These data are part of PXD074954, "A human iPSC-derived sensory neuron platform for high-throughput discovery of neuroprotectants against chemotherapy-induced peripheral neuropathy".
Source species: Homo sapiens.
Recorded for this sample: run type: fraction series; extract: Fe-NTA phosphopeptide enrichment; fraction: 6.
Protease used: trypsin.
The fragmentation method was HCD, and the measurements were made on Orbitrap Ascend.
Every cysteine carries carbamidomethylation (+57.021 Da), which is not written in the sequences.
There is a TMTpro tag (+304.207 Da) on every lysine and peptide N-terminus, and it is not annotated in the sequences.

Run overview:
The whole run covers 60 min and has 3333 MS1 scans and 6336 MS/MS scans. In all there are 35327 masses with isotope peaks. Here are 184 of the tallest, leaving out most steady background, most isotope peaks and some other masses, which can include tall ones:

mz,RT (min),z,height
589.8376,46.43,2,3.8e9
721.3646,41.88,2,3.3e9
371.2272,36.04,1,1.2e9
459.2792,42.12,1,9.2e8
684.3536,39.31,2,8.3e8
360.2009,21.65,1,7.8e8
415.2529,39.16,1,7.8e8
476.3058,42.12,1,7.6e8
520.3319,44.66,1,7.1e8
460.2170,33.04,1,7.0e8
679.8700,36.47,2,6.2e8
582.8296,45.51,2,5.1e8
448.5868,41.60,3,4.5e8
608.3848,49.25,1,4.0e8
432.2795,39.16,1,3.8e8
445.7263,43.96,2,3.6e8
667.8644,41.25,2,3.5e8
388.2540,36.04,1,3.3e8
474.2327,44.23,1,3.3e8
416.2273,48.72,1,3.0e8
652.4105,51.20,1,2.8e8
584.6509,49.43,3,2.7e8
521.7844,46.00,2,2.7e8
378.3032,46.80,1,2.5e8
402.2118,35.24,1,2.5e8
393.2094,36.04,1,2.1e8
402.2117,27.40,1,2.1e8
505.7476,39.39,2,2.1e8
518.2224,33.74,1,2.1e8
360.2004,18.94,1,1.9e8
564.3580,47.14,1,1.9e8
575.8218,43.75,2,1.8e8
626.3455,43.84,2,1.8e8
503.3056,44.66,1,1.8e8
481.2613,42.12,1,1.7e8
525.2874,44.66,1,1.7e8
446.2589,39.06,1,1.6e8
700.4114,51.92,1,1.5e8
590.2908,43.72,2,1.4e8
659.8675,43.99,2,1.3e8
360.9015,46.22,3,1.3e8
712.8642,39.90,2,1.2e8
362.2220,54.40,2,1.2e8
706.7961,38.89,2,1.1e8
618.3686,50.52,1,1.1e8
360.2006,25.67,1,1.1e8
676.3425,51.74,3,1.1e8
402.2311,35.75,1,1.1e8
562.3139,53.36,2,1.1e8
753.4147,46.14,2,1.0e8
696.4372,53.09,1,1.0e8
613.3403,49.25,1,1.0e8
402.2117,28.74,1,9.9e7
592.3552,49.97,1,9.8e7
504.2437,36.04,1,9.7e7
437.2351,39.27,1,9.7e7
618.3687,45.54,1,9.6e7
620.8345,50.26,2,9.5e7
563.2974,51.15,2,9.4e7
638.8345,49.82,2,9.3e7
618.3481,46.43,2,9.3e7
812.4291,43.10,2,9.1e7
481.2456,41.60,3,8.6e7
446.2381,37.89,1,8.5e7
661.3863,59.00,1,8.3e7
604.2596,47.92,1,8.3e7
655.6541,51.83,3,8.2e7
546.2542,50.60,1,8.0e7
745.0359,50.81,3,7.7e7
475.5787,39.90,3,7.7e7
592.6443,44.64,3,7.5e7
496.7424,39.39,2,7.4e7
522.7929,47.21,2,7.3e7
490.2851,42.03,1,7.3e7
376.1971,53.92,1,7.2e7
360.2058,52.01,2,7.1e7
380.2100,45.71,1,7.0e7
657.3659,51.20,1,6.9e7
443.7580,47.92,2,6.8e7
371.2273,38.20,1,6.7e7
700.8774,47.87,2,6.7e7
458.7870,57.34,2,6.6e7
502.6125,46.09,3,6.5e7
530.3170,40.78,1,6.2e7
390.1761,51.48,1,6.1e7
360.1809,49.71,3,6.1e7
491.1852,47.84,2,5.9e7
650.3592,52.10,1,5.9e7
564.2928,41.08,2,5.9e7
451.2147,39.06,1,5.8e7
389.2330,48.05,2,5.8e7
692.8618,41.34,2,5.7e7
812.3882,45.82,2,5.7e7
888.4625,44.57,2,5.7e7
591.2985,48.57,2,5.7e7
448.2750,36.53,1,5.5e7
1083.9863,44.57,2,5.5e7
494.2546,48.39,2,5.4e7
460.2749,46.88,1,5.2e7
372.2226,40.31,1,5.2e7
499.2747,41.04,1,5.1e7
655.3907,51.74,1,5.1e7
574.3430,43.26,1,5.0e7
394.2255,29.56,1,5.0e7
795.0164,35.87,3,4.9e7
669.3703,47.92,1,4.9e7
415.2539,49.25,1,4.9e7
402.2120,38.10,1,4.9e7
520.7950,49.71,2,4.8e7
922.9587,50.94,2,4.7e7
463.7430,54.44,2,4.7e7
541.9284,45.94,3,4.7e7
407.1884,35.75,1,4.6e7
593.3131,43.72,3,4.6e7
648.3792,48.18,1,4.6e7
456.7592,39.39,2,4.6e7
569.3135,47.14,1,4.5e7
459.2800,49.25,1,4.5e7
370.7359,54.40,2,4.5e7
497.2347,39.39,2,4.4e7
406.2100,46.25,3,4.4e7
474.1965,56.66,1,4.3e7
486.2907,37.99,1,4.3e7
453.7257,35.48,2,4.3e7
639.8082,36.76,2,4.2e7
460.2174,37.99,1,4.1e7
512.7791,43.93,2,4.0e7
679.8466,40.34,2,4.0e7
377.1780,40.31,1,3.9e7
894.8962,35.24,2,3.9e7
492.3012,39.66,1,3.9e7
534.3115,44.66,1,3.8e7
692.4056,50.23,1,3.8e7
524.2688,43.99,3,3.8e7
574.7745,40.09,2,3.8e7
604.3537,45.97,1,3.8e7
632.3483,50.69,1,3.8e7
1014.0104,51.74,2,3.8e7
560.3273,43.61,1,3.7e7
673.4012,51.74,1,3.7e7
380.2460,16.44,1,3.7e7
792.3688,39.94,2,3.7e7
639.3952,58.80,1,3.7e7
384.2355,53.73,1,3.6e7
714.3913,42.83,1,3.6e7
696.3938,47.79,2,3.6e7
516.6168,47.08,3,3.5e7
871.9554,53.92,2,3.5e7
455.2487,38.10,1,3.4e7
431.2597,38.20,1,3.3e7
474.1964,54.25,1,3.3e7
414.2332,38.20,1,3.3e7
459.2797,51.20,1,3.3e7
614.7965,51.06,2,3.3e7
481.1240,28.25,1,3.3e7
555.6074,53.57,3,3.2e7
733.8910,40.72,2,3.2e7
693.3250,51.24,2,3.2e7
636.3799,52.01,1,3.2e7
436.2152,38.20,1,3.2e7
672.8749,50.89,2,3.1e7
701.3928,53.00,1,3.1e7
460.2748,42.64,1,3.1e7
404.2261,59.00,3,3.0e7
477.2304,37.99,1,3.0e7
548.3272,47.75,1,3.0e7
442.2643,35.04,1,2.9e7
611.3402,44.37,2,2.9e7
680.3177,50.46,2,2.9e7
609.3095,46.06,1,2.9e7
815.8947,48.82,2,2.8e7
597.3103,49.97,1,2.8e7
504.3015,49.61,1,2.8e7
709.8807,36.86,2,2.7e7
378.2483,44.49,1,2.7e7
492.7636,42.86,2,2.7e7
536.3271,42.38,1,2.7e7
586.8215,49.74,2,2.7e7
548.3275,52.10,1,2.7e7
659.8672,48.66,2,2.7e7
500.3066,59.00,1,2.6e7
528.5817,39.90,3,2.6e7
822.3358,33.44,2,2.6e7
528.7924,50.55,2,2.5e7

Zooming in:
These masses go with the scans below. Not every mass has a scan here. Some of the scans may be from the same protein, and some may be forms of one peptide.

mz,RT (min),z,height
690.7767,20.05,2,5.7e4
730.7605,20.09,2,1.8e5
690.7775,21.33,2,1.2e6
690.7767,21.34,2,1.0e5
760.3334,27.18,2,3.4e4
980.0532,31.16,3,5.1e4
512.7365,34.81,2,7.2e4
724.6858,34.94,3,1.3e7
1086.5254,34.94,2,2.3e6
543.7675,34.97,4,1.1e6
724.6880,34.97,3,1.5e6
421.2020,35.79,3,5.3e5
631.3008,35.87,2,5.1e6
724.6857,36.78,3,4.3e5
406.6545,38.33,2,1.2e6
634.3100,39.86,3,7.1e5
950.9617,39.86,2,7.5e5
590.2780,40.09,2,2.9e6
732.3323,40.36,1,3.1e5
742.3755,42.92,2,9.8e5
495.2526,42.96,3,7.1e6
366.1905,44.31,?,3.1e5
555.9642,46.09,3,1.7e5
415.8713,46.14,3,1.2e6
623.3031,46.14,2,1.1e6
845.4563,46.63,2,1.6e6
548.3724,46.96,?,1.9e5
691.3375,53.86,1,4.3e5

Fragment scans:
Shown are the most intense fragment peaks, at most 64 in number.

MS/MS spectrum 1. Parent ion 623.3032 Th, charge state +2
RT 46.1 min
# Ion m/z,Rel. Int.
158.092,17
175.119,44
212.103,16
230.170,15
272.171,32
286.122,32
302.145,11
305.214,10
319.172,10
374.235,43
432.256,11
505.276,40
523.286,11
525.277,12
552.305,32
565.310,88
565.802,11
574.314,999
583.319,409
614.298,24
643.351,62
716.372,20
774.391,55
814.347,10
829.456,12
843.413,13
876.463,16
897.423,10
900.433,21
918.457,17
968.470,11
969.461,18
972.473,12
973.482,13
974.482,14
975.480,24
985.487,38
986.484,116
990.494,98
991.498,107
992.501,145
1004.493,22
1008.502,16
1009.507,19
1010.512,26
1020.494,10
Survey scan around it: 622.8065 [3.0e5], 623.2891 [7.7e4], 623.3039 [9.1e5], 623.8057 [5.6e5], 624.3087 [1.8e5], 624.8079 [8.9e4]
What each peak is:
| m/z | ion |
|---|---|
| 158.092 | y1-NH3 |
| 175.119 | y1 |
| 212.103 | int. PN |
| 302.145 | y3-NH3 |
| 305.214 | whole tag |
| 319.172 | y3 |
| 432.256 | y4 |
| 505.276 | b2-H3PO4 |
| 574.314 | precursor-H3PO4²⁺ |
| 614.298 | precursor-H2O²⁺ |
| 643.351 | y6 |
| 716.372 | b4-H3PO4 |
| 774.391 | y7 |
| 814.347 | b4 |
| 829.456 | b5-H3PO4 |
Peptide call: S[Phospho]MPNLGSR (99%)
From: Adhesion G protein-coupled receptor L3 (ADGRL3, Q9HAR2)

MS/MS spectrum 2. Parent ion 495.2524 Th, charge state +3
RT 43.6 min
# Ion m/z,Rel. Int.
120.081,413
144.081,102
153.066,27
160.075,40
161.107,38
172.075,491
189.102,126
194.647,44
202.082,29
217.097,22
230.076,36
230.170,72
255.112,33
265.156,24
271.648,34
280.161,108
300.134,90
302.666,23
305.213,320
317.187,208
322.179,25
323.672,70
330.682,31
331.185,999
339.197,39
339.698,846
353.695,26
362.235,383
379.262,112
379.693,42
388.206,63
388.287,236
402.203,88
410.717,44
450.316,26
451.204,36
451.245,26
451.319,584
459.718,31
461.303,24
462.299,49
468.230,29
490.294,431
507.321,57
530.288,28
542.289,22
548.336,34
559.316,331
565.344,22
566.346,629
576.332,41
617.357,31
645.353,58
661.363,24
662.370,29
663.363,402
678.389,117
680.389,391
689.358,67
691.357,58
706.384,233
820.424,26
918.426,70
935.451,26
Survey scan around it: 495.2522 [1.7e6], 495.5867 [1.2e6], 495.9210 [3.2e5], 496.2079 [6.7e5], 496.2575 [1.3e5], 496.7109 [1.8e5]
What each peak is:
| m/z | ion |
|---|---|
| 120.081 | imm(F) |
| 202.082 | int. ND-CO |
| 230.076 | int. ND |
| 305.213 | whole tag |
| 362.235 | b1 |
| 451.319 | y1 |
| 462.299 | a2 |
| 490.294 | b2 |
| 548.336 | y2-H2O |
| 559.316 | b3-H3PO4 |
| 566.346 | y2 |
| 663.363 | y3-NH3 |
| 680.389 | y3 |
| 706.384 | b4-H3PO4 |
| 820.424 | b5-H3PO4 |
| 935.451 | b6-H3PO4 |
Peptide call: GQS[Phospho]FNDK (99%)
From: Isoform 2 of Disks large homolog 1 (DLG1, Q12959-2)

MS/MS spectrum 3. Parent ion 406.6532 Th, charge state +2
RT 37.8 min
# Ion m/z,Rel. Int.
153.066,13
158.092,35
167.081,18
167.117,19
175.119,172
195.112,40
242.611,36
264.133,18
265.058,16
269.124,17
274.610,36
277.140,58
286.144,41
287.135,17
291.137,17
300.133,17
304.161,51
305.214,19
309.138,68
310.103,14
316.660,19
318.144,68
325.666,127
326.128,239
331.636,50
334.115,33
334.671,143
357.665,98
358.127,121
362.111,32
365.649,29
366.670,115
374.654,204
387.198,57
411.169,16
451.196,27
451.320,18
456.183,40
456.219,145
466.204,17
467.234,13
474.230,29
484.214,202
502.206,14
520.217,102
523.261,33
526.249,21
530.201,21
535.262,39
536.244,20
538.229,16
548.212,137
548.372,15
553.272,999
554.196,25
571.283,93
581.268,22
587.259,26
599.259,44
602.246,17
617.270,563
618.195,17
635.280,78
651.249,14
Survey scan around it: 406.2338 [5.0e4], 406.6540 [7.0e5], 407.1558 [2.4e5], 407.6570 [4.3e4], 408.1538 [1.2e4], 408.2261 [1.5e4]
What each peak is: nothing assigned
Peptide call: no peptide assigned

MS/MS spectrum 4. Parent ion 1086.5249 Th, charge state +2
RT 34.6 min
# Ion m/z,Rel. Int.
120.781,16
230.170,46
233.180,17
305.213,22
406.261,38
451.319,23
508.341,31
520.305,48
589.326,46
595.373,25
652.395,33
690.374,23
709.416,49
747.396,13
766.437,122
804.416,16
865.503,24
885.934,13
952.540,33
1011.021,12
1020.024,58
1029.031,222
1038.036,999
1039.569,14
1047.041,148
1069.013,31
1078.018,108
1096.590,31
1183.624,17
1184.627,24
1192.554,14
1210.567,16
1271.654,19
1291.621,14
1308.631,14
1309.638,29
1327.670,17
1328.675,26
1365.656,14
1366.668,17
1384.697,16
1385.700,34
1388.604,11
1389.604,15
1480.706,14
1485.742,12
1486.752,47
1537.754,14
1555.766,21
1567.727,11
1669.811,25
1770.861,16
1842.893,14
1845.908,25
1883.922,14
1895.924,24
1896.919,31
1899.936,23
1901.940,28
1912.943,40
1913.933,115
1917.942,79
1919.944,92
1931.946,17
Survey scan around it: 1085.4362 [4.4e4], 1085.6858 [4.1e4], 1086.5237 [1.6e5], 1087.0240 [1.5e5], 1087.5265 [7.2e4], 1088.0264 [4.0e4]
What each peak is:
| m/z | ion |
|---|---|
| 305.213 | whole tag |
| 406.261 | b1 |
| 451.319 | y1 |
| 508.341 | y2 |
| 520.305 | b2 |
| 589.326 | b3-H3PO4 |
| 595.373 | y3 |
| 652.395 | y4 |
| 690.374 | b4-H3PO4 |
| 709.416 | y5 |
| 747.396 | b5-H3PO4 |
| 766.437 | y6 |
| 804.416 | b6-H3PO4 |
| 865.503 | y7 |
| 952.540 | y8 |
| 1039.569 | y9 |
| 1078.018 | precursor-NH3²⁺ |
| 1096.590 | y10 |
| 1183.624 | y11 |
| 1184.627 | y11 13C |
| 1308.631 | b12-H3PO4 |
| 1327.670 | y13 |
| 1328.675 | y13 13C |
| 1365.656 | b13-H3PO4 |
| 1366.668 | b13-H3PO4 13C |
| 1384.697 | y14 |
| 1388.604 | b12-H2O |
| 1389.604 | b12-H2O 13C |
| 1485.742 | y15 |
Peptide call: TNS[Phospho]TGGSSGSSVGGGSGK (98%)
From: ELKS/Rab6-interacting/CAST family member 1 (ERC1, Q8IUD2)

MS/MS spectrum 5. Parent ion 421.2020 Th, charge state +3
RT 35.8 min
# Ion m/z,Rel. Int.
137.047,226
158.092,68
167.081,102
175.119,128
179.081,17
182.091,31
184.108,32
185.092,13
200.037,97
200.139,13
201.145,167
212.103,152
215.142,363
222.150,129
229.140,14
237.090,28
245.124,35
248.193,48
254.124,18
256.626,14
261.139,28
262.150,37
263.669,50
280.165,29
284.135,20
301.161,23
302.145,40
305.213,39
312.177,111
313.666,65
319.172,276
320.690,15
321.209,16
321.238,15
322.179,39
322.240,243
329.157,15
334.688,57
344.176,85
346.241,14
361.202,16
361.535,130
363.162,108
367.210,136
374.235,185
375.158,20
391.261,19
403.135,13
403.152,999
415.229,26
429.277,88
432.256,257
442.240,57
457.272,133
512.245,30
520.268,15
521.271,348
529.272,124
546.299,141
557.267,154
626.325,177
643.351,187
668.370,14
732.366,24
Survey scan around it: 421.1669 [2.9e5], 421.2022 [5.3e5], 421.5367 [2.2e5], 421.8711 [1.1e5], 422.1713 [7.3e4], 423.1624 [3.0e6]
Relative to scan 1, the neutral mass is about 15.99 Da heavier. Recurring here: that scan's y1, y3, y4 and y6.
What each peak is:
| m/z | ion |
|---|---|
| 158.092 | y1-NH3 |
| 175.119 | y1 |
| 245.124 | y2-NH3 |
| 262.150 | y2 |
| 301.161 | y3-H2O |
| 302.145 | y3-NH3 |
| 305.213 | whole tag |
| 313.666 | y6-NH3²⁺ |
| 319.172 | y3 |
| 322.179 | y6²⁺ |
| 415.229 | y4-NH3 |
| 432.256 | y4 |
| 521.271 | b2-H3PO4 |
| 529.272 | y5-NH3 |
| 546.299 | y5 |
| 626.325 | y6-NH3 |
| 643.351 | y6 |
| 732.366 | b4-H3PO4 |
Peptide call: S[Phospho]M[Oxidation]PNLGSR (99%)
From: Adhesion G protein-coupled receptor L3 (ADGRL3, Q9HAR2)

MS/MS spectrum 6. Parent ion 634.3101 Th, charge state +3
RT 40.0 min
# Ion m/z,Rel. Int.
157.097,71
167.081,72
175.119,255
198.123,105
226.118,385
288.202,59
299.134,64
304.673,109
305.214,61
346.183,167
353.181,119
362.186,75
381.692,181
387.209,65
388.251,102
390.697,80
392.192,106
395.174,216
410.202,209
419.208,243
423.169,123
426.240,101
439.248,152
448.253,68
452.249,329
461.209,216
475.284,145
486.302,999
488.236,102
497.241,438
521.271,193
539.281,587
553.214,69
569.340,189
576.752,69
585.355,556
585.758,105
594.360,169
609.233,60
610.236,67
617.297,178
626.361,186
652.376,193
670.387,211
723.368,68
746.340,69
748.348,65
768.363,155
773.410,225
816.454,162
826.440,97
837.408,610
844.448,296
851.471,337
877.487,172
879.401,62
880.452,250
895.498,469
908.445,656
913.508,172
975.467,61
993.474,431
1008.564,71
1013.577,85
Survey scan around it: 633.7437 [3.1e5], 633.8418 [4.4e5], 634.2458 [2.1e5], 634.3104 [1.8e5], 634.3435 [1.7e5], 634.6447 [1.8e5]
What each peak is:
| m/z | ion |
|---|---|
| 175.119 | y1 |
| 198.123 | int. PQ-CO |
| 226.118 | int. PQ |
| 288.202 | y2 |
| 299.134 | int. PSGG |
| 305.214 | whole tag |
| 448.253 | y8-H3PO4²⁺ |
| 452.249 | b1 |
| 475.284 | b2-CH4SO |
| 486.302 | y4 |
| 488.236 | y8-H2O²⁺ |
| 497.241 | y8²⁺ |
| 521.271 | b2-H2O |
| 539.281 | b2 |
| 569.340 | y5-H3PO4 |
| 670.387 | y6-H3PO4 |
| 723.368 | b4 |
| 768.363 | y6 |
| 773.410 | b6-CH4SO |
| 837.408 | b6 |
| 844.448 | b7-CH4SO |
| 879.401 | y7-NH3 |
| 880.452 | a7 |
| 895.498 | y8-H3PO4 |
| 908.445 | b7 |
| 975.467 | y8-H2O |
| 993.474 | y8 |
Peptide call: M[Oxidation]SPSGGAPQTT[Phospho]PTLR (95%)
From: Uncharacterized protein KIAA1671 (KIAA1671, Q9BY89)

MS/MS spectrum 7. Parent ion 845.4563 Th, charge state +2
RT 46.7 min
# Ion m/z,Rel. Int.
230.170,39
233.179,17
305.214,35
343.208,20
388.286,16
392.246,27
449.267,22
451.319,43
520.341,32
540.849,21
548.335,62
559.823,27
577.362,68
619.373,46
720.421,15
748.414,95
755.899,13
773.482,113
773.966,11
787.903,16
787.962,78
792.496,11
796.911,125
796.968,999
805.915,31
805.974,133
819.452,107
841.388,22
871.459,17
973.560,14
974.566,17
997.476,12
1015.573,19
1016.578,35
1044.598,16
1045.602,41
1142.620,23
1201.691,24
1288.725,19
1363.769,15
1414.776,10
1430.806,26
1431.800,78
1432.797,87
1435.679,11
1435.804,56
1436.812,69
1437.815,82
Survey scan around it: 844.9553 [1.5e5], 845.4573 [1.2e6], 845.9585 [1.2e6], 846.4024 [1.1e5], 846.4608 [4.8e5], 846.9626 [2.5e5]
What each peak is:
| m/z | ion |
|---|---|
| 305.214 | whole tag |
| 392.246 | b1 |
| 449.267 | b2 |
| 451.319 | y1 |
| 520.341 | a3 |
| 548.335 | b3 |
| 577.362 | y3-H3PO4 |
| 619.373 | b4 |
| 720.421 | a5 |
| 748.414 | b5 |
| 773.482 | y5-H3PO4 |
| 819.452 | b6 |
| 871.459 | y5 |
| 973.560 | y7-H3PO4 |
| 974.566 | y7-H3PO4 13C |
| 1015.573 | b8 |
| 1044.598 | y8-H3PO4 |
Peptide call: SGVAEAPVGS[Phospho]K (99%)
From: Isoform 2 of Bromodomain-containing protein 8 (BRD8, Q9H0E9-2) (or a close relative)

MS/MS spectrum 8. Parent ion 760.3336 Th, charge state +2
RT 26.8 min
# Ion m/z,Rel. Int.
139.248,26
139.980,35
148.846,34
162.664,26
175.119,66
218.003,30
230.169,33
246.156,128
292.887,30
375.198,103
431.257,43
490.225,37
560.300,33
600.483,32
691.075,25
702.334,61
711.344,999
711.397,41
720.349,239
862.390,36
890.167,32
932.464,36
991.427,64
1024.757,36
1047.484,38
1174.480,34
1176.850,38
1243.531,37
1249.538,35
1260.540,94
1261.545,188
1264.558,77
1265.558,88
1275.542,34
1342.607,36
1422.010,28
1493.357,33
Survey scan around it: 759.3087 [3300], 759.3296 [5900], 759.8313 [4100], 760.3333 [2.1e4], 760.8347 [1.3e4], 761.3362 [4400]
What each peak is: nothing assigned
Peptide call: none found

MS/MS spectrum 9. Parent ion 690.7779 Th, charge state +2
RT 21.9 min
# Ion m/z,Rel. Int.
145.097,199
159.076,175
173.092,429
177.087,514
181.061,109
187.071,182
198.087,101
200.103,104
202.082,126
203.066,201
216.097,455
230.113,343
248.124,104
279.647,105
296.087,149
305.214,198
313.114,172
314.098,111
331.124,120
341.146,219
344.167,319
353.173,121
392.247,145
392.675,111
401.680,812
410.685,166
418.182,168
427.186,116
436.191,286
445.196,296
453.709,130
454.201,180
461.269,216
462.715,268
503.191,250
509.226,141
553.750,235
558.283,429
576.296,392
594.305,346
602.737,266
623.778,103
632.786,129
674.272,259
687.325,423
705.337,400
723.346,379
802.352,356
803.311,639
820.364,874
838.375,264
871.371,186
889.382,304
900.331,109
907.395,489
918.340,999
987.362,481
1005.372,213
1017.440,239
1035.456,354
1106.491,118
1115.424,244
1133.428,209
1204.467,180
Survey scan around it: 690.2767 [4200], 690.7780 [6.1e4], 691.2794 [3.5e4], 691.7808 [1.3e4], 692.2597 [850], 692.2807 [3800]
What each peak is:
| m/z | ion |
|---|---|
| 145.097 | int. AT-CO |
| 159.076 | y2-H2O |
| 173.092 | int. AT |
| 177.087 | y2 |
| 198.087 | int. SQ-H2O |
| 200.103 | int. QA |
| 203.066 | int. DS |
| 216.097 | int. SQ |
| 230.113 | y3-H2O |
| 248.124 | y3 |
| 305.214 | whole tag |
| 313.114 | int. DSQ-H2O |
| 331.124 | int. DSQ |
| 392.247 | b1 |
| 461.269 | b2-H3PO4 |
| 576.296 | b3-H3PO4 |
| 674.272 | b3 |
| 705.337 | b4-H3PO4 |
| 803.311 | b4 |
| 820.364 | b5-H3PO4 |
| 900.331 | b5-H2O |
| 907.395 | b6-H3PO4 |
| 918.340 | b5 |
| 987.362 | b6-H2O |
| 1005.372 | b6 |
| 1035.456 | b7-H3PO4 |
| 1106.491 | b8-H3PO4 |
| 1115.424 | b7-H2O |
| 1133.428 | b7 |
| 1204.467 | b8 |
Peptide call: SS[Phospho]DEDSQATG (98%)
From: Solute carrier family 23 member 2 (SLC23A2, Q9UGH3)

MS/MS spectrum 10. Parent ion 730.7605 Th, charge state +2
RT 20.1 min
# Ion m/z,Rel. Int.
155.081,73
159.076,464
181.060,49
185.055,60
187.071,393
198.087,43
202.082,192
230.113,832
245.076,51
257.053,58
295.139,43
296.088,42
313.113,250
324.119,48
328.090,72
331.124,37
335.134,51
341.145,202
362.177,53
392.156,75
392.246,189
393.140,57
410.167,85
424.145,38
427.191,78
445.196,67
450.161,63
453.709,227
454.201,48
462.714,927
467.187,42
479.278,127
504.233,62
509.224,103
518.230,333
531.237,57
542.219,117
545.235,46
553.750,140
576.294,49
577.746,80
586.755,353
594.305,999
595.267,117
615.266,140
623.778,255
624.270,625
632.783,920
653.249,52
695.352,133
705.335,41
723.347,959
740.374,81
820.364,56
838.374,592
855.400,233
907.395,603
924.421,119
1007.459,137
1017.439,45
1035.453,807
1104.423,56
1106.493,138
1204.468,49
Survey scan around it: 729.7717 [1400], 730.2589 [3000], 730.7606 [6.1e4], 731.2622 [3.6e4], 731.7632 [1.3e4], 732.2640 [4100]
Relative to scan 9, this peptide measures about 79.97 Da heavier. Recurring here: scan 9's b1 and b8. Shifted by that mass: that scan's y2 to 257.053, y3 to 328.090.
What each peak is:
| m/z | ion |
|---|---|
| 159.076 | y2-H3PO4 |
| 230.113 | y3-H3PO4 |
| 245.076 | int. DE |
| 257.053 | y2 |
| 328.090 | y3 |
| 392.246 | b1 |
| 479.278 | b2 |
| 576.294 | b3-H2O |
| 594.305 | b3 |
| 695.352 | a4 |
| 705.335 | b4-H2O |
| 723.347 | b4 |
| 820.364 | b5-H2O |
| 838.374 | b5 |
| 907.395 | b6-H3PO4 |
| 1035.453 | b7-H3PO4 |
| 1106.493 | b8-H3PO4 |
| 1204.468 | b8 |
Peptide call: SSDEDS[Phospho]QAT[Phospho]G (99%)
From: Solute carrier family 23 member 2 (SLC23A2, Q9UGH3)

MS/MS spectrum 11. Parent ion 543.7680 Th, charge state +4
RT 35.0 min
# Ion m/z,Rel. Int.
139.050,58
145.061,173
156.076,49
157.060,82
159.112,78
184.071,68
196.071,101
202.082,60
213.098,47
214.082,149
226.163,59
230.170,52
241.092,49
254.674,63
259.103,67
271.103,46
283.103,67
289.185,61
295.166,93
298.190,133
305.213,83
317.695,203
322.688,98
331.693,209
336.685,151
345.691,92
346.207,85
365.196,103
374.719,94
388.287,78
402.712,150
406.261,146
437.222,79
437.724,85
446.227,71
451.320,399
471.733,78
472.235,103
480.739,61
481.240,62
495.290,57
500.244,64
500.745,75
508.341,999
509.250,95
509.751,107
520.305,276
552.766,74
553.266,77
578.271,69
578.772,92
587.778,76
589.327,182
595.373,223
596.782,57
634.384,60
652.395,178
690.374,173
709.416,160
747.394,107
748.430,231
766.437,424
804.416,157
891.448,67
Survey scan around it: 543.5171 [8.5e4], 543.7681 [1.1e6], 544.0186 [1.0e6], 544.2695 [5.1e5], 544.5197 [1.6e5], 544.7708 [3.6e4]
Same neutral mass as scan 4, at another charge and at about the same time. Shared peaks include scan 4's b1, b2, y1, y2, y3, y4, y5 and y6.
What each peak is:
| m/z | ion |
|---|---|
| 145.061 | int. GS |
| 184.071 | int. GGS-H2O |
| 202.082 | int. GGS |
| 226.163 | y1²⁺ |
| 254.674 | y2²⁺ |
| 259.103 | int. GGGS |
| 289.185 | y3-H2O²⁺ |
| 298.190 | y3²⁺ |
| 305.213 | whole tag |
| 317.695 | y4-H2O²⁺ |
| 346.207 | y5-H2O²⁺ |
| 374.719 | y6-H2O²⁺ |
| 406.261 | b1 |
| 451.320 | y1 |
| 508.341 | y2 |
| 520.305 | b2 |
| 589.327 | b3-H3PO4 |
| 595.373 | y3 |
| 634.384 | y4-H2O |
| 652.395 | y4 |
| 690.374 | b4-H3PO4 |
| 709.416 | y5 |
| 747.394 | b5-H3PO4 |
| 748.430 | y6-H2O |
| 766.437 | y6 |
| 804.416 | b6-H3PO4 |
| 891.448 | b7-H3PO4 |
Peptide call: TNS[Phospho]TGGSSGSSVGGGSGK (95%)
From: ELKS/Rab6-interacting/CAST family member 1 (ERC1, Q8IUD2)

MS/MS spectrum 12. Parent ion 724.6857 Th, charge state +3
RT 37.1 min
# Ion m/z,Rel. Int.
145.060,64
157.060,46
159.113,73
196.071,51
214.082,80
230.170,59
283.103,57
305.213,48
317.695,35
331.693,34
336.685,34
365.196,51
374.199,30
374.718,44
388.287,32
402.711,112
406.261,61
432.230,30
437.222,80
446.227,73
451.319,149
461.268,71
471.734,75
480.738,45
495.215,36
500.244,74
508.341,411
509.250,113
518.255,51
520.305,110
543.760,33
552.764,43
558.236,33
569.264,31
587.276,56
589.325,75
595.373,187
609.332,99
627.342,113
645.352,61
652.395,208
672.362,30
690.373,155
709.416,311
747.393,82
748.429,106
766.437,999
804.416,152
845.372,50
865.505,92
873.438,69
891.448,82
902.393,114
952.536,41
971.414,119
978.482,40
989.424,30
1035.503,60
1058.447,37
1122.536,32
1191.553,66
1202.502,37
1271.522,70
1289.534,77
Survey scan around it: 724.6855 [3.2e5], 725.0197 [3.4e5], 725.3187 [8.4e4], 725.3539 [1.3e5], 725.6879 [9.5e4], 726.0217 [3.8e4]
Same neutral mass as scan 4, at another charge, but 2 min later. The peaks in common include scan 4's y1, y2, y3, y4, y5, y6, y7 and y8.
What each peak is:
| m/z | ion |
|---|---|
| 145.060 | int. GS |
| 305.213 | whole tag |
| 317.695 | y4-H2O²⁺ |
| 374.718 | y6-H2O²⁺ |
| 406.261 | b1 |
| 451.319 | y1 |
| 508.341 | y2 |
| 520.305 | b2 |
| 589.325 | b3-H3PO4 |
| 595.373 | y3 |
| 652.395 | y4 |
| 690.373 | b4-H3PO4 |
| 709.416 | y5 |
| 747.393 | b5-H3PO4 |
| 748.429 | y6-H2O |
| 766.437 | y6 |
| 804.416 | b6-H3PO4 |
| 845.372 | b5 |
| 865.505 | y7 |
| 891.448 | b7-H3PO4 |
| 902.393 | b6 |
| 952.536 | y8 |
| 971.414 | b7-H2O |
| 978.482 | b8-H3PO4 |
| 989.424 | b7 |
| 1035.503 | b9-H3PO4 |
| 1058.447 | b8-H2O |
| 1122.536 | b10-H3PO4 |
| 1202.502 | b10-H2O |
| 1289.534 | b11-H2O |
Peptide call: TNS[Phospho]TGGSSGSSVGGGSGK (85%); else TNST[Phospho]GGSSGSSVGGGSGK (10%)
From: ELKS/Rab6-interacting/CAST family member 1 (ERC1, Q8IUD2)

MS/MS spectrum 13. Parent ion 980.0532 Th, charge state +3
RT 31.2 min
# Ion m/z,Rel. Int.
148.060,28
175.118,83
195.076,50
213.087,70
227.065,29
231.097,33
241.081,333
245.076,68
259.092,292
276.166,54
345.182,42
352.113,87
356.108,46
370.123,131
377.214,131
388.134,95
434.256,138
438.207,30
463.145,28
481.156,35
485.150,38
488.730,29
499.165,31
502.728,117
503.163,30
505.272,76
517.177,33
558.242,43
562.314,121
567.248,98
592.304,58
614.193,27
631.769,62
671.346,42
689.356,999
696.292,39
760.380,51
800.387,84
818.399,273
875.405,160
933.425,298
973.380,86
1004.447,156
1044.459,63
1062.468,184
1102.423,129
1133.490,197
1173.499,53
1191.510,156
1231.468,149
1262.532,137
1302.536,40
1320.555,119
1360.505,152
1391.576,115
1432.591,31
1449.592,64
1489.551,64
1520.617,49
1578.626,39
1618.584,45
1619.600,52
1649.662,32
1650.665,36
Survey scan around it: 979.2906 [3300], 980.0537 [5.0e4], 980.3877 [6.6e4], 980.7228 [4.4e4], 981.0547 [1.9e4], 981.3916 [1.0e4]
What each peak is:
| m/z | ion |
|---|---|
| 175.118 | y1 |
| 227.065 | int. DE-H2O |
| 231.097 | int. EE-CO |
| 241.081 | int. EE-H2O |
| 245.076 | int. DE |
| 259.092 | int. EE |
| 276.166 | y2 |
| 345.182 | y7²⁺ |
| 370.123 | int. EEE-H2O |
| 377.214 | y3 |
| 388.134 | int. EEE |
| 434.256 | b1 |
| 503.163 | int. DEEE |
| 505.272 | y5 |
| 517.177 | int. EEEE |
| 562.314 | b2 |
| 592.304 | y6 |
| 671.346 | y7-H2O |
| 689.356 | y7 |
| 760.380 | b4-H3PO4 |
| 800.387 | y8-H2O |
| 818.399 | y8 |
| 875.405 | b5-H3PO4 |
| 933.425 | y9 |
| 973.380 | b5 |
| 1004.447 | b6-H3PO4 |
| 1044.459 | y10-H2O |
| 1062.468 | y10 |
| 1102.423 | b6 |
| 1133.490 | b7-H3PO4 |
| 1173.499 | y11-H2O |
| 1191.510 | y11 |
| 1231.468 | b7 |
| 1262.532 | b8-H3PO4 |
| 1302.536 | y12-H2O |
| 1320.555 | y12 |
| 1360.505 | b8 |
| 1391.576 | b9-H3PO4 |
| 1449.592 | y13 |
| 1489.551 | b9 |
| 1520.617 | b10-H3PO4 |
| 1578.626 | y14 |
| 1618.584 | b10 |
| 1619.600 | b10 13C |
| 1649.662 | b11-H3PO4 |
| 1650.665 | b11-H3PO4 13C |
Peptide call: EQES[Phospho]DEEEEEEEEDEPSGATTR (99%)
From: Biorientation of chromosomes in cell division protein 1-like 1 (BOD1L1, Q8NFC6)

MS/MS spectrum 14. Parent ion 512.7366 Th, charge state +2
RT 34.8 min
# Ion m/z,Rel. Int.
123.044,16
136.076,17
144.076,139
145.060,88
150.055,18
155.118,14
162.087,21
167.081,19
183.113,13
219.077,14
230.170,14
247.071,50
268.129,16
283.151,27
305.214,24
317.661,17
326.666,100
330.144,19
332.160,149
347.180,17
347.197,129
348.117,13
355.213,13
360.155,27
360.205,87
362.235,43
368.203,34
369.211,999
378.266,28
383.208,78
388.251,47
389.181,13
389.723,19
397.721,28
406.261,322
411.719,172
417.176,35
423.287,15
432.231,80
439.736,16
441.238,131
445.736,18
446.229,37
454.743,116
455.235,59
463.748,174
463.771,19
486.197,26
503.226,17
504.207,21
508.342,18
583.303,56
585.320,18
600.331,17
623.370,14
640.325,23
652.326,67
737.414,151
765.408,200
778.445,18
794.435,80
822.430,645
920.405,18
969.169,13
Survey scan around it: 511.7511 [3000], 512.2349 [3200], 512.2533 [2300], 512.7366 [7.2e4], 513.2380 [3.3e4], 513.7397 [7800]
What each peak is: nothing assigned
Peptide call: not identified

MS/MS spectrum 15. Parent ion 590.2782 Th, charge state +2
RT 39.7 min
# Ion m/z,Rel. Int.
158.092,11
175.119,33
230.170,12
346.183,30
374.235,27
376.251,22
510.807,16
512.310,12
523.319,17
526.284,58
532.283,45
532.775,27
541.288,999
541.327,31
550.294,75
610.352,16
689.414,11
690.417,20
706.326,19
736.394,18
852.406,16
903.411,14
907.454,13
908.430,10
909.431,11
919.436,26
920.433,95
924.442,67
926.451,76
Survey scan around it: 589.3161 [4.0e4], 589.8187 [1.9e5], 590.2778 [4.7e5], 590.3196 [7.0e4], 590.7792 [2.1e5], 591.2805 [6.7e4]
What each peak is:
| m/z | ion |
|---|---|
| 158.092 | y1-NH3 |
| 175.119 | y1 |
| 346.183 | y3 |
| 376.251 | b1 |
| 523.319 | b2 |
| 541.288 | precursor-H3PO4²⁺ |
| 610.352 | b3 |
| 706.326 | y7-H3PO4 |
| 736.394 | b5-H3PO4 |
| 907.454 | b7-H3PO4 |
Peptide call: AFSGS[Phospho]GNR (95%)
From: Ubiquitin recognition factor in ER-associated degradation protein 1 (UFD1, Q92890)

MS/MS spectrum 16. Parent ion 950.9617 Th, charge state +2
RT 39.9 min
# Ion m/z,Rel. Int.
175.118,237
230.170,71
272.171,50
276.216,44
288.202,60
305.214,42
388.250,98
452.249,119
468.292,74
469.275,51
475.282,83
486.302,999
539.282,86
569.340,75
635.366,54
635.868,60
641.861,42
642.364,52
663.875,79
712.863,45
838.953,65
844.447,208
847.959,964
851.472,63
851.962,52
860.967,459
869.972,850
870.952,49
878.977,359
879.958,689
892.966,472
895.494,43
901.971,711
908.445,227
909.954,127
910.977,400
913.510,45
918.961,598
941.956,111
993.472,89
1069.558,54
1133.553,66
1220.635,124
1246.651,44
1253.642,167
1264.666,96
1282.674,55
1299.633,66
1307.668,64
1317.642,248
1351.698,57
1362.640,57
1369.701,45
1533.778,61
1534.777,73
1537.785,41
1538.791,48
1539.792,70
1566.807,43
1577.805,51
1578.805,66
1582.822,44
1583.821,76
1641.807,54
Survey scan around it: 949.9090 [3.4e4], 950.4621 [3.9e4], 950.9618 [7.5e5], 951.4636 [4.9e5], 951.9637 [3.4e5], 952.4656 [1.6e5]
Same neutral mass as scan 6, in a different charge state and at about the same time. Shared peaks include scan 6's b1, b2, b7, y1, y2, y4 and y8.
What each peak is:
| m/z | ion |
|---|---|
| 175.118 | y1 |
| 288.202 | y2 |
| 305.214 | whole tag |
| 452.249 | b1 |
| 468.292 | y4-H2O |
| 469.275 | y4-NH3 |
| 475.282 | b2-CH4SO |
| 486.302 | y4 |
| 539.282 | b2 |
| 569.340 | y5-H3PO4 |
| 844.447 | b7-CH4SO |
| 895.494 | y8-H3PO4 |
| 901.971 | precursor-H3PO4²⁺ |
| 908.445 | b7 |
| 918.961 | precursor-CH4SO²⁺ |
| 941.956 | precursor-H2O²⁺ |
| 993.472 | y8 |
| 1069.558 | b9-CH4SO |
| 1133.553 | b9 |
| 1264.666 | y13-H3PO4 |
| 1317.642 | b11-H3PO4 |
| 1351.698 | y14-H3PO4 |
| 1362.640 | y13 |
Peptide call: M[Oxidation]SPSGGAPQTT[Phospho]PTLR (98%)
From: Uncharacterized protein KIAA1671 (KIAA1671, Q9BY89)

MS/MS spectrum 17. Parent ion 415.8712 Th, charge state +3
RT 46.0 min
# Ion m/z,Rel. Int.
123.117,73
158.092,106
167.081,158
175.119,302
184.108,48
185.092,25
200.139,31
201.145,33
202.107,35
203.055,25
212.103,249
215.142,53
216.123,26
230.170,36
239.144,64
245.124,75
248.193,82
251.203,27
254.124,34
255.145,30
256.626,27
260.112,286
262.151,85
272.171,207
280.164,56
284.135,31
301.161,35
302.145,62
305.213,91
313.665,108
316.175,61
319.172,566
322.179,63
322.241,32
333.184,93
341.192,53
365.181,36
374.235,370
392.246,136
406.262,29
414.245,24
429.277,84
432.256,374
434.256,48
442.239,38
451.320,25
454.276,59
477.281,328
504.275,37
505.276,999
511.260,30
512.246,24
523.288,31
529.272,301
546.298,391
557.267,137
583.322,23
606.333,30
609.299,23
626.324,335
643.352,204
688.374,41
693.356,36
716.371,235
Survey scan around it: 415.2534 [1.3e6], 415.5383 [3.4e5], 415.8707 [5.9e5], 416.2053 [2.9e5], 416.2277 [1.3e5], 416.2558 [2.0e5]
The same neutral mass as scan 1, in a different charge state and at about the same time. The peaks in common include that scan's y1, y3, y4 and y6.
What each peak is:
| m/z | ion |
|---|---|
| 158.092 | y1-NH3 |
| 175.119 | y1 |
| 184.108 | int. PN-CO |
| 212.103 | int. PN |
| 245.124 | y2-NH3 |
| 262.151 | y2 |
| 301.161 | y3-H2O |
| 302.145 | y3-NH3 |
| 305.213 | whole tag |
| 313.665 | y6-NH3²⁺ |
| 319.172 | y3 |
| 322.179 | y6²⁺ |
| 414.245 | y4-H2O |
| 432.256 | y4 |
| 505.276 | b2-H3PO4 |
| 529.272 | y5-NH3 |
| 546.298 | y5 |
| 626.324 | y6-NH3 |
| 643.352 | y6 |
| 716.371 | b4-H3PO4 |
Peptide call: S[Phospho]MPNLGSR (99%)
From: Adhesion G protein-coupled receptor L3 (ADGRL3, Q9HAR2)

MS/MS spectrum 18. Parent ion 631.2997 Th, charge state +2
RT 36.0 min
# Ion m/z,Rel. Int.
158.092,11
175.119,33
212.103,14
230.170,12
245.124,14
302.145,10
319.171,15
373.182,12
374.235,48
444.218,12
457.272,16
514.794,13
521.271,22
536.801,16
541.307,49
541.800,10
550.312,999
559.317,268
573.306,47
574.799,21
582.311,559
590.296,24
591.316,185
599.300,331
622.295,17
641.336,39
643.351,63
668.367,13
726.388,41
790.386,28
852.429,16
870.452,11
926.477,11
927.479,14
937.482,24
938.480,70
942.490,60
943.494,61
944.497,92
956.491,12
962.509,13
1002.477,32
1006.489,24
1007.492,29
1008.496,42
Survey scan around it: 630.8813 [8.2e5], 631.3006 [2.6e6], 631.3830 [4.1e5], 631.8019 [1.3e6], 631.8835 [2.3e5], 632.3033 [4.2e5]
Same neutral mass as scan 5, at another charge and at about the same time. Recurring here: scan 5's y1, y3 and y6.
What each peak is:
| m/z | ion |
|---|---|
| 158.092 | y1-NH3 |
| 175.119 | y1 |
| 245.124 | y2-NH3 |
| 302.145 | y3-NH3 |
| 319.171 | y3 |
| 444.218 | a1 |
| 521.271 | b2-H3PO4 |
| 582.311 | precursor-H3PO4²⁺ |
| 599.300 | precursor-CH4SO²⁺ |
| 622.295 | precursor-H2O²⁺ |
| 643.351 | y6 |
| 726.388 | y7-CH4SO |
| 790.386 | y7 |
Peptide call: S[Phospho]M[Oxidation]PNLGSR (99%)
From: Adhesion G protein-coupled receptor L3 (ADGRL3, Q9HAR2)

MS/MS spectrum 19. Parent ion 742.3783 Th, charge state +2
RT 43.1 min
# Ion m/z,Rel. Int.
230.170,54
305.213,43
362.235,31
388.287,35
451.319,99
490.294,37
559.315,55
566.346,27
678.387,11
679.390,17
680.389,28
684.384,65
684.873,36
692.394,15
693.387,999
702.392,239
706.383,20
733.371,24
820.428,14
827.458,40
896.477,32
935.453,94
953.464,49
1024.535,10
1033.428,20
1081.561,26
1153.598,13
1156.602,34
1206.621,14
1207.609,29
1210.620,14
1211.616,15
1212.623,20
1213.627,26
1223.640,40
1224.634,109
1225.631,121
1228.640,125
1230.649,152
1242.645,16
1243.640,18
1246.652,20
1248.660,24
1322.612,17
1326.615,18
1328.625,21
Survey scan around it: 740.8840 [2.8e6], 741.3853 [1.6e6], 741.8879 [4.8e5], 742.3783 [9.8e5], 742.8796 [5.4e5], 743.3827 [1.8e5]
The same neutral mass as scan 2, in a different charge state and at about the same time. Recurring here: that scan's b1, b2, y1, y2 and y3.
What each peak is:
| m/z | ion |
|---|---|
| 305.213 | whole tag |
| 362.235 | b1 |
| 451.319 | y1 |
| 490.294 | b2 |
| 559.315 | b3-H3PO4 |
| 566.346 | y2 |
| 680.389 | y3 |
| 693.387 | precursor-H3PO4²⁺ |
| 706.383 | b4-H3PO4 |
| 733.371 | precursor-H2O²⁺ |
| 820.428 | b5-H3PO4 |
| 827.458 | y4 |
| 896.477 | y5-H3PO4 |
| 935.453 | b6-H3PO4 |
| 1024.535 | y6-H3PO4 |
| 1033.428 | b6 |
Peptide call: GQS[Phospho]FNDK (99%)
From: Isoform 2 of Disks large homolog 1 (DLG1, Q12959-2)

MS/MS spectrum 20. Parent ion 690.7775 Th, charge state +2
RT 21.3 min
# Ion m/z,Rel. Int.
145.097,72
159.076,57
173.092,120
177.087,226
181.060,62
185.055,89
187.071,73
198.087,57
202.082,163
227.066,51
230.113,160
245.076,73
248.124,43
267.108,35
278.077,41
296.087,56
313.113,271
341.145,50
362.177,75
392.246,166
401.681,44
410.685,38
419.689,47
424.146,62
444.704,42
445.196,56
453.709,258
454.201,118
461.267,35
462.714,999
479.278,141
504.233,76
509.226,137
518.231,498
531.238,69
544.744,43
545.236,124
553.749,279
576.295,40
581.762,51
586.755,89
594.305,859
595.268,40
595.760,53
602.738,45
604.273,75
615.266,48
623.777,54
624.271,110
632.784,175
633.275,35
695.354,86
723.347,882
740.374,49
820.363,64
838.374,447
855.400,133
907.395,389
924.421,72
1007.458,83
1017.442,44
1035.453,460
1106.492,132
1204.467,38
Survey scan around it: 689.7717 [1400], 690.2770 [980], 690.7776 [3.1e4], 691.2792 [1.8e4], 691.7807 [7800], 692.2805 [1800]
Same precursor as scan 9. A modification may sit on another residue here, which would move the fragments between the two sites. The peaks in common include that scan's b1, b8, y2 and y3.
What each peak is:
| m/z | ion |
|---|---|
| 145.097 | int. AT-CO |
| 159.076 | y2-H2O |
| 173.092 | int. AT |
| 177.087 | y2 |
| 227.066 | int. DE-H2O |
| 230.113 | y3-H2O |
| 245.076 | int. DE |
| 248.124 | y3 |
| 392.246 | b1 |
| 461.267 | b2-H2O |
| 479.278 | b2 |
| 576.295 | b3-H2O |
| 594.305 | b3 |
| 695.354 | a4 |
| 723.347 | b4 |
| 820.363 | b5-H2O |
| 838.374 | b5 |
| 907.395 | b6-H3PO4 |
| 1035.453 | b7-H3PO4 |
| 1106.492 | b8-H3PO4 |
| 1204.467 | b8 |
Peptide call: SSDEDS[Phospho]QATG (99%)
From: Solute carrier family 23 member 2 (SLC23A2, Q9UGH3)

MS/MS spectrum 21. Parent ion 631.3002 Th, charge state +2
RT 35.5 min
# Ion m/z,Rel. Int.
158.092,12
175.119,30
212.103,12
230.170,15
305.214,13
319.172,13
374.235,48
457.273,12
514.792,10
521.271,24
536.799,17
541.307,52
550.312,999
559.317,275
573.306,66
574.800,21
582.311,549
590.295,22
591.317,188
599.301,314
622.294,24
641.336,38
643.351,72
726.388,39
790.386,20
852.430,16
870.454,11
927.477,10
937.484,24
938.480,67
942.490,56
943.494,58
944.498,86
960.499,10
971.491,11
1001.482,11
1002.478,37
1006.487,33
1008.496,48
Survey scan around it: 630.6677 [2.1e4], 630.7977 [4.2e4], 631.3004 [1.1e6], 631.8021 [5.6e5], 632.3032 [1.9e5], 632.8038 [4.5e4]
The same precursor as scan 18. Shared peaks include that scan's y1, y3, y6 and y7.
What each peak is:
| m/z | ion |
|---|---|
| 158.092 | y1-NH3 |
| 175.119 | y1 |
| 305.214 | whole tag |
| 319.172 | y3 |
| 521.271 | b2-H3PO4 |
| 582.311 | precursor-H3PO4²⁺ |
| 599.301 | precursor-CH4SO²⁺ |
| 622.294 | precursor-H2O²⁺ |
| 643.351 | y6 |
| 726.388 | y7-CH4SO |
| 790.386 | y7 |
Peptide call: S[Phospho]M[Oxidation]PNLGSR (99%)
From: Adhesion G protein-coupled receptor L3 (ADGRL3, Q9HAR2)

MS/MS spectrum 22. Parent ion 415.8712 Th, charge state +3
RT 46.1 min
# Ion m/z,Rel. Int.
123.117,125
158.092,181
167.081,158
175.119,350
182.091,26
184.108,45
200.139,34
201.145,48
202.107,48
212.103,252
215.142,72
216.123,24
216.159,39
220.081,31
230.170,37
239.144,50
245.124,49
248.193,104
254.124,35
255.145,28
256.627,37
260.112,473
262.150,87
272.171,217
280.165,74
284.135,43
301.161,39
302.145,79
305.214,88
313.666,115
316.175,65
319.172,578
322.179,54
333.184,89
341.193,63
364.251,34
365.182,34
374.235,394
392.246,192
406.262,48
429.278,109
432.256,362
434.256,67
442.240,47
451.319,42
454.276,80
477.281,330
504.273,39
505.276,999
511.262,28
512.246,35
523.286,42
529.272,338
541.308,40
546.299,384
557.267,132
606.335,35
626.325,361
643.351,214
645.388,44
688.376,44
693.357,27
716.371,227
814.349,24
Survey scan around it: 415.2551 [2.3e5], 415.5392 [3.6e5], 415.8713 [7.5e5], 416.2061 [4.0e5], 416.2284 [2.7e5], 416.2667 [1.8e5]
The same precursor as scan 17 and at about the same time. Shared peaks include that scan's y1, y2, y3, y4, y5, y6 and y6²⁺.
What each peak is:
| m/z | ion |
|---|---|
| 158.092 | y1-NH3 |
| 175.119 | y1 |
| 184.108 | int. PN-CO |
| 212.103 | int. PN |
| 245.124 | y2-NH3 |
| 262.150 | y2 |
| 301.161 | y3-H2O |
| 302.145 | y3-NH3 |
| 305.214 | whole tag |
| 313.666 | y6-NH3²⁺ |
| 319.172 | y3 |
| 322.179 | y6²⁺ |
| 432.256 | y4 |
| 505.276 | b2-H3PO4 |
| 529.272 | y5-NH3 |
| 546.299 | y5 |
| 626.325 | y6-NH3 |
| 643.351 | y6 |
| 716.371 | b4-H3PO4 |
| 814.349 | b4 |
Peptide call: S[Phospho]MPNLGSR (99%)
From: Adhesion G protein-coupled receptor L3 (ADGRL3, Q9HAR2)

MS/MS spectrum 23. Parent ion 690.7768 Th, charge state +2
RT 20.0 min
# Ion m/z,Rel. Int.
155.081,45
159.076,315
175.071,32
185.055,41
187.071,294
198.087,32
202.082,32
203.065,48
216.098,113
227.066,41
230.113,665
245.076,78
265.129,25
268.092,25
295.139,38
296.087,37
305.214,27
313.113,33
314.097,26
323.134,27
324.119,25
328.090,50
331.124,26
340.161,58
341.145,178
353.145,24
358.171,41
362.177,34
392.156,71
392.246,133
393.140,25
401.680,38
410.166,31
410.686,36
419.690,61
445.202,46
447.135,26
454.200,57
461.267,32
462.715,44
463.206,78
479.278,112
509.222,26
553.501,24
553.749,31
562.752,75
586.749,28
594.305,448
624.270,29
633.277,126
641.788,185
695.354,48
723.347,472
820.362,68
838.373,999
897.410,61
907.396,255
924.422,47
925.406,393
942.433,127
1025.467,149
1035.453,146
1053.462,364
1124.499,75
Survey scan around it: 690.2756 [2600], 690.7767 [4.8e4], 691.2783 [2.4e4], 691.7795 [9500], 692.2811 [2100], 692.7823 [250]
Same precursor as scan 20. A modification may sit on another residue here, which would move the fragments between the two sites. The peaks in common include scan 20's b1, b2, b3, b4 and b5.
What each peak is:
| m/z | ion |
|---|---|
| 159.076 | y2-H3PO4 |
| 175.071 | int. SD-CO |
| 185.055 | int. SD-H2O |
| 198.087 | int. SQ-H2O |
| 203.065 | int. SD |
| 216.098 | int. SQ |
| 227.066 | int. DE-H2O |
| 230.113 | y3-H3PO4 |
| 245.076 | int. DE |
| 305.214 | whole tag |
| 313.113 | int. DSQ-H2O |
| 328.090 | y3 |
| 331.124 | int. DSQ |
| 358.171 | y4-H3PO4 |
| 392.246 | b1 |
| 445.202 | y5-H3PO4 |
| 447.135 | int. SDED |
| 461.267 | b2-H2O |
| 479.278 | b2 |
| 594.305 | b3 |
| 641.788 | precursor-H3PO4²⁺ |
| 695.354 | a4 |
| 723.347 | b4 |
| 820.362 | b5-H2O |
| 838.373 | b5 |
| 897.410 | a6 |
| 907.396 | b6-H2O |
| 925.406 | b6 |
| 1025.467 | a7 |
| 1035.453 | b7-H2O |
| 1053.462 | b7 |
| 1124.499 | b8 |
Peptide call: SSDEDSQAT[Phospho]G (99%)
From: Solute carrier family 23 member 2 (SLC23A2, Q9UGH3)

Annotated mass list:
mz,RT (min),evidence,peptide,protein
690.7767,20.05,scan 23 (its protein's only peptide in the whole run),SSDEDSQAT[Phospho]G,SLC23A2 (rests on one peptide)
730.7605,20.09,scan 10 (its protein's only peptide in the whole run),SSDEDS[Phospho]QAT[Phospho]G,SLC23A2 (rests on one peptide)
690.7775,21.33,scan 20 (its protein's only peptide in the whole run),SSDEDS[Phospho]QATG,SLC23A2 (rests on one peptide)
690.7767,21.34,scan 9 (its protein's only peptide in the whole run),SS[Phospho]DEDSQATG,SLC23A2 (rests on one peptide)
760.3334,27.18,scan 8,unassigned,-
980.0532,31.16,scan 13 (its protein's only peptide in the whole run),EQES[Phospho]DEEEEEEEEDEPSGATTR,BOD1L1 (rests on one peptide)
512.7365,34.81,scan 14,unassigned,-
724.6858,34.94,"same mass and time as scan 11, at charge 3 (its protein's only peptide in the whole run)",TNS[Phospho]TGGSSGSSVGGGSGK,ERC1 (rests on one peptide)
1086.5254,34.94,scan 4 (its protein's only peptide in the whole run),TNS[Phospho]TGGSSGSSVGGGSGK,ERC1 (rests on one peptide)
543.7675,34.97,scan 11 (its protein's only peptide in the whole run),TNS[Phospho]TGGSSGSSVGGGSGK,ERC1 (rests on one peptide)
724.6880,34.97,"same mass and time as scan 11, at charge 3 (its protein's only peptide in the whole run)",TNS[Phospho]TGGSSGSSVGGGSGK,ERC1 (rests on one peptide)
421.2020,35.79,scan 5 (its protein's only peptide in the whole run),S[Phospho]M[Oxidation]PNLGSR,ADGRL3 (rests on one peptide)
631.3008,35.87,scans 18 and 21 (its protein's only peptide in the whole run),S[Phospho]M[Oxidation]PNLGSR,ADGRL3 (rests on one peptide)
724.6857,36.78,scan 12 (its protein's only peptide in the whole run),TNS[Phospho]TGGSSGSSVGGGSGK (site uncertain),ERC1 (rests on one peptide)
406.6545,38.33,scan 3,unassigned,-
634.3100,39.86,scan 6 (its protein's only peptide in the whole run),M[Oxidation]SPSGGAPQTT[Phospho]PTLR,KIAA1671 (rests on one peptide)
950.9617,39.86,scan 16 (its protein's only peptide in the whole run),M[Oxidation]SPSGGAPQTT[Phospho]PTLR,KIAA1671 (rests on one peptide)
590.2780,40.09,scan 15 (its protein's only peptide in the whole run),AFSGS[Phospho]GNR,UFD1 (rests on one peptide)
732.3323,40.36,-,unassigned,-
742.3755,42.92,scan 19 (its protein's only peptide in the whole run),GQS[Phospho]FNDK,DLG1 (rests on one peptide)
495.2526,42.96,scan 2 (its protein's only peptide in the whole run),GQS[Phospho]FNDK,DLG1 (rests on one peptide)
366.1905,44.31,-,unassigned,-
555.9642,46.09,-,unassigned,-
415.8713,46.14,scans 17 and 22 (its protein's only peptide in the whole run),S[Phospho]MPNLGSR,ADGRL3 (rests on one peptide)
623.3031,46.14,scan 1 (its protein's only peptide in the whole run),S[Phospho]MPNLGSR,ADGRL3 (rests on one peptide)
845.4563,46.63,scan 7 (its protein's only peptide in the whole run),SGVAEAPVGS[Phospho]K,BRD8 (or a close relative) (rests on one peptide)
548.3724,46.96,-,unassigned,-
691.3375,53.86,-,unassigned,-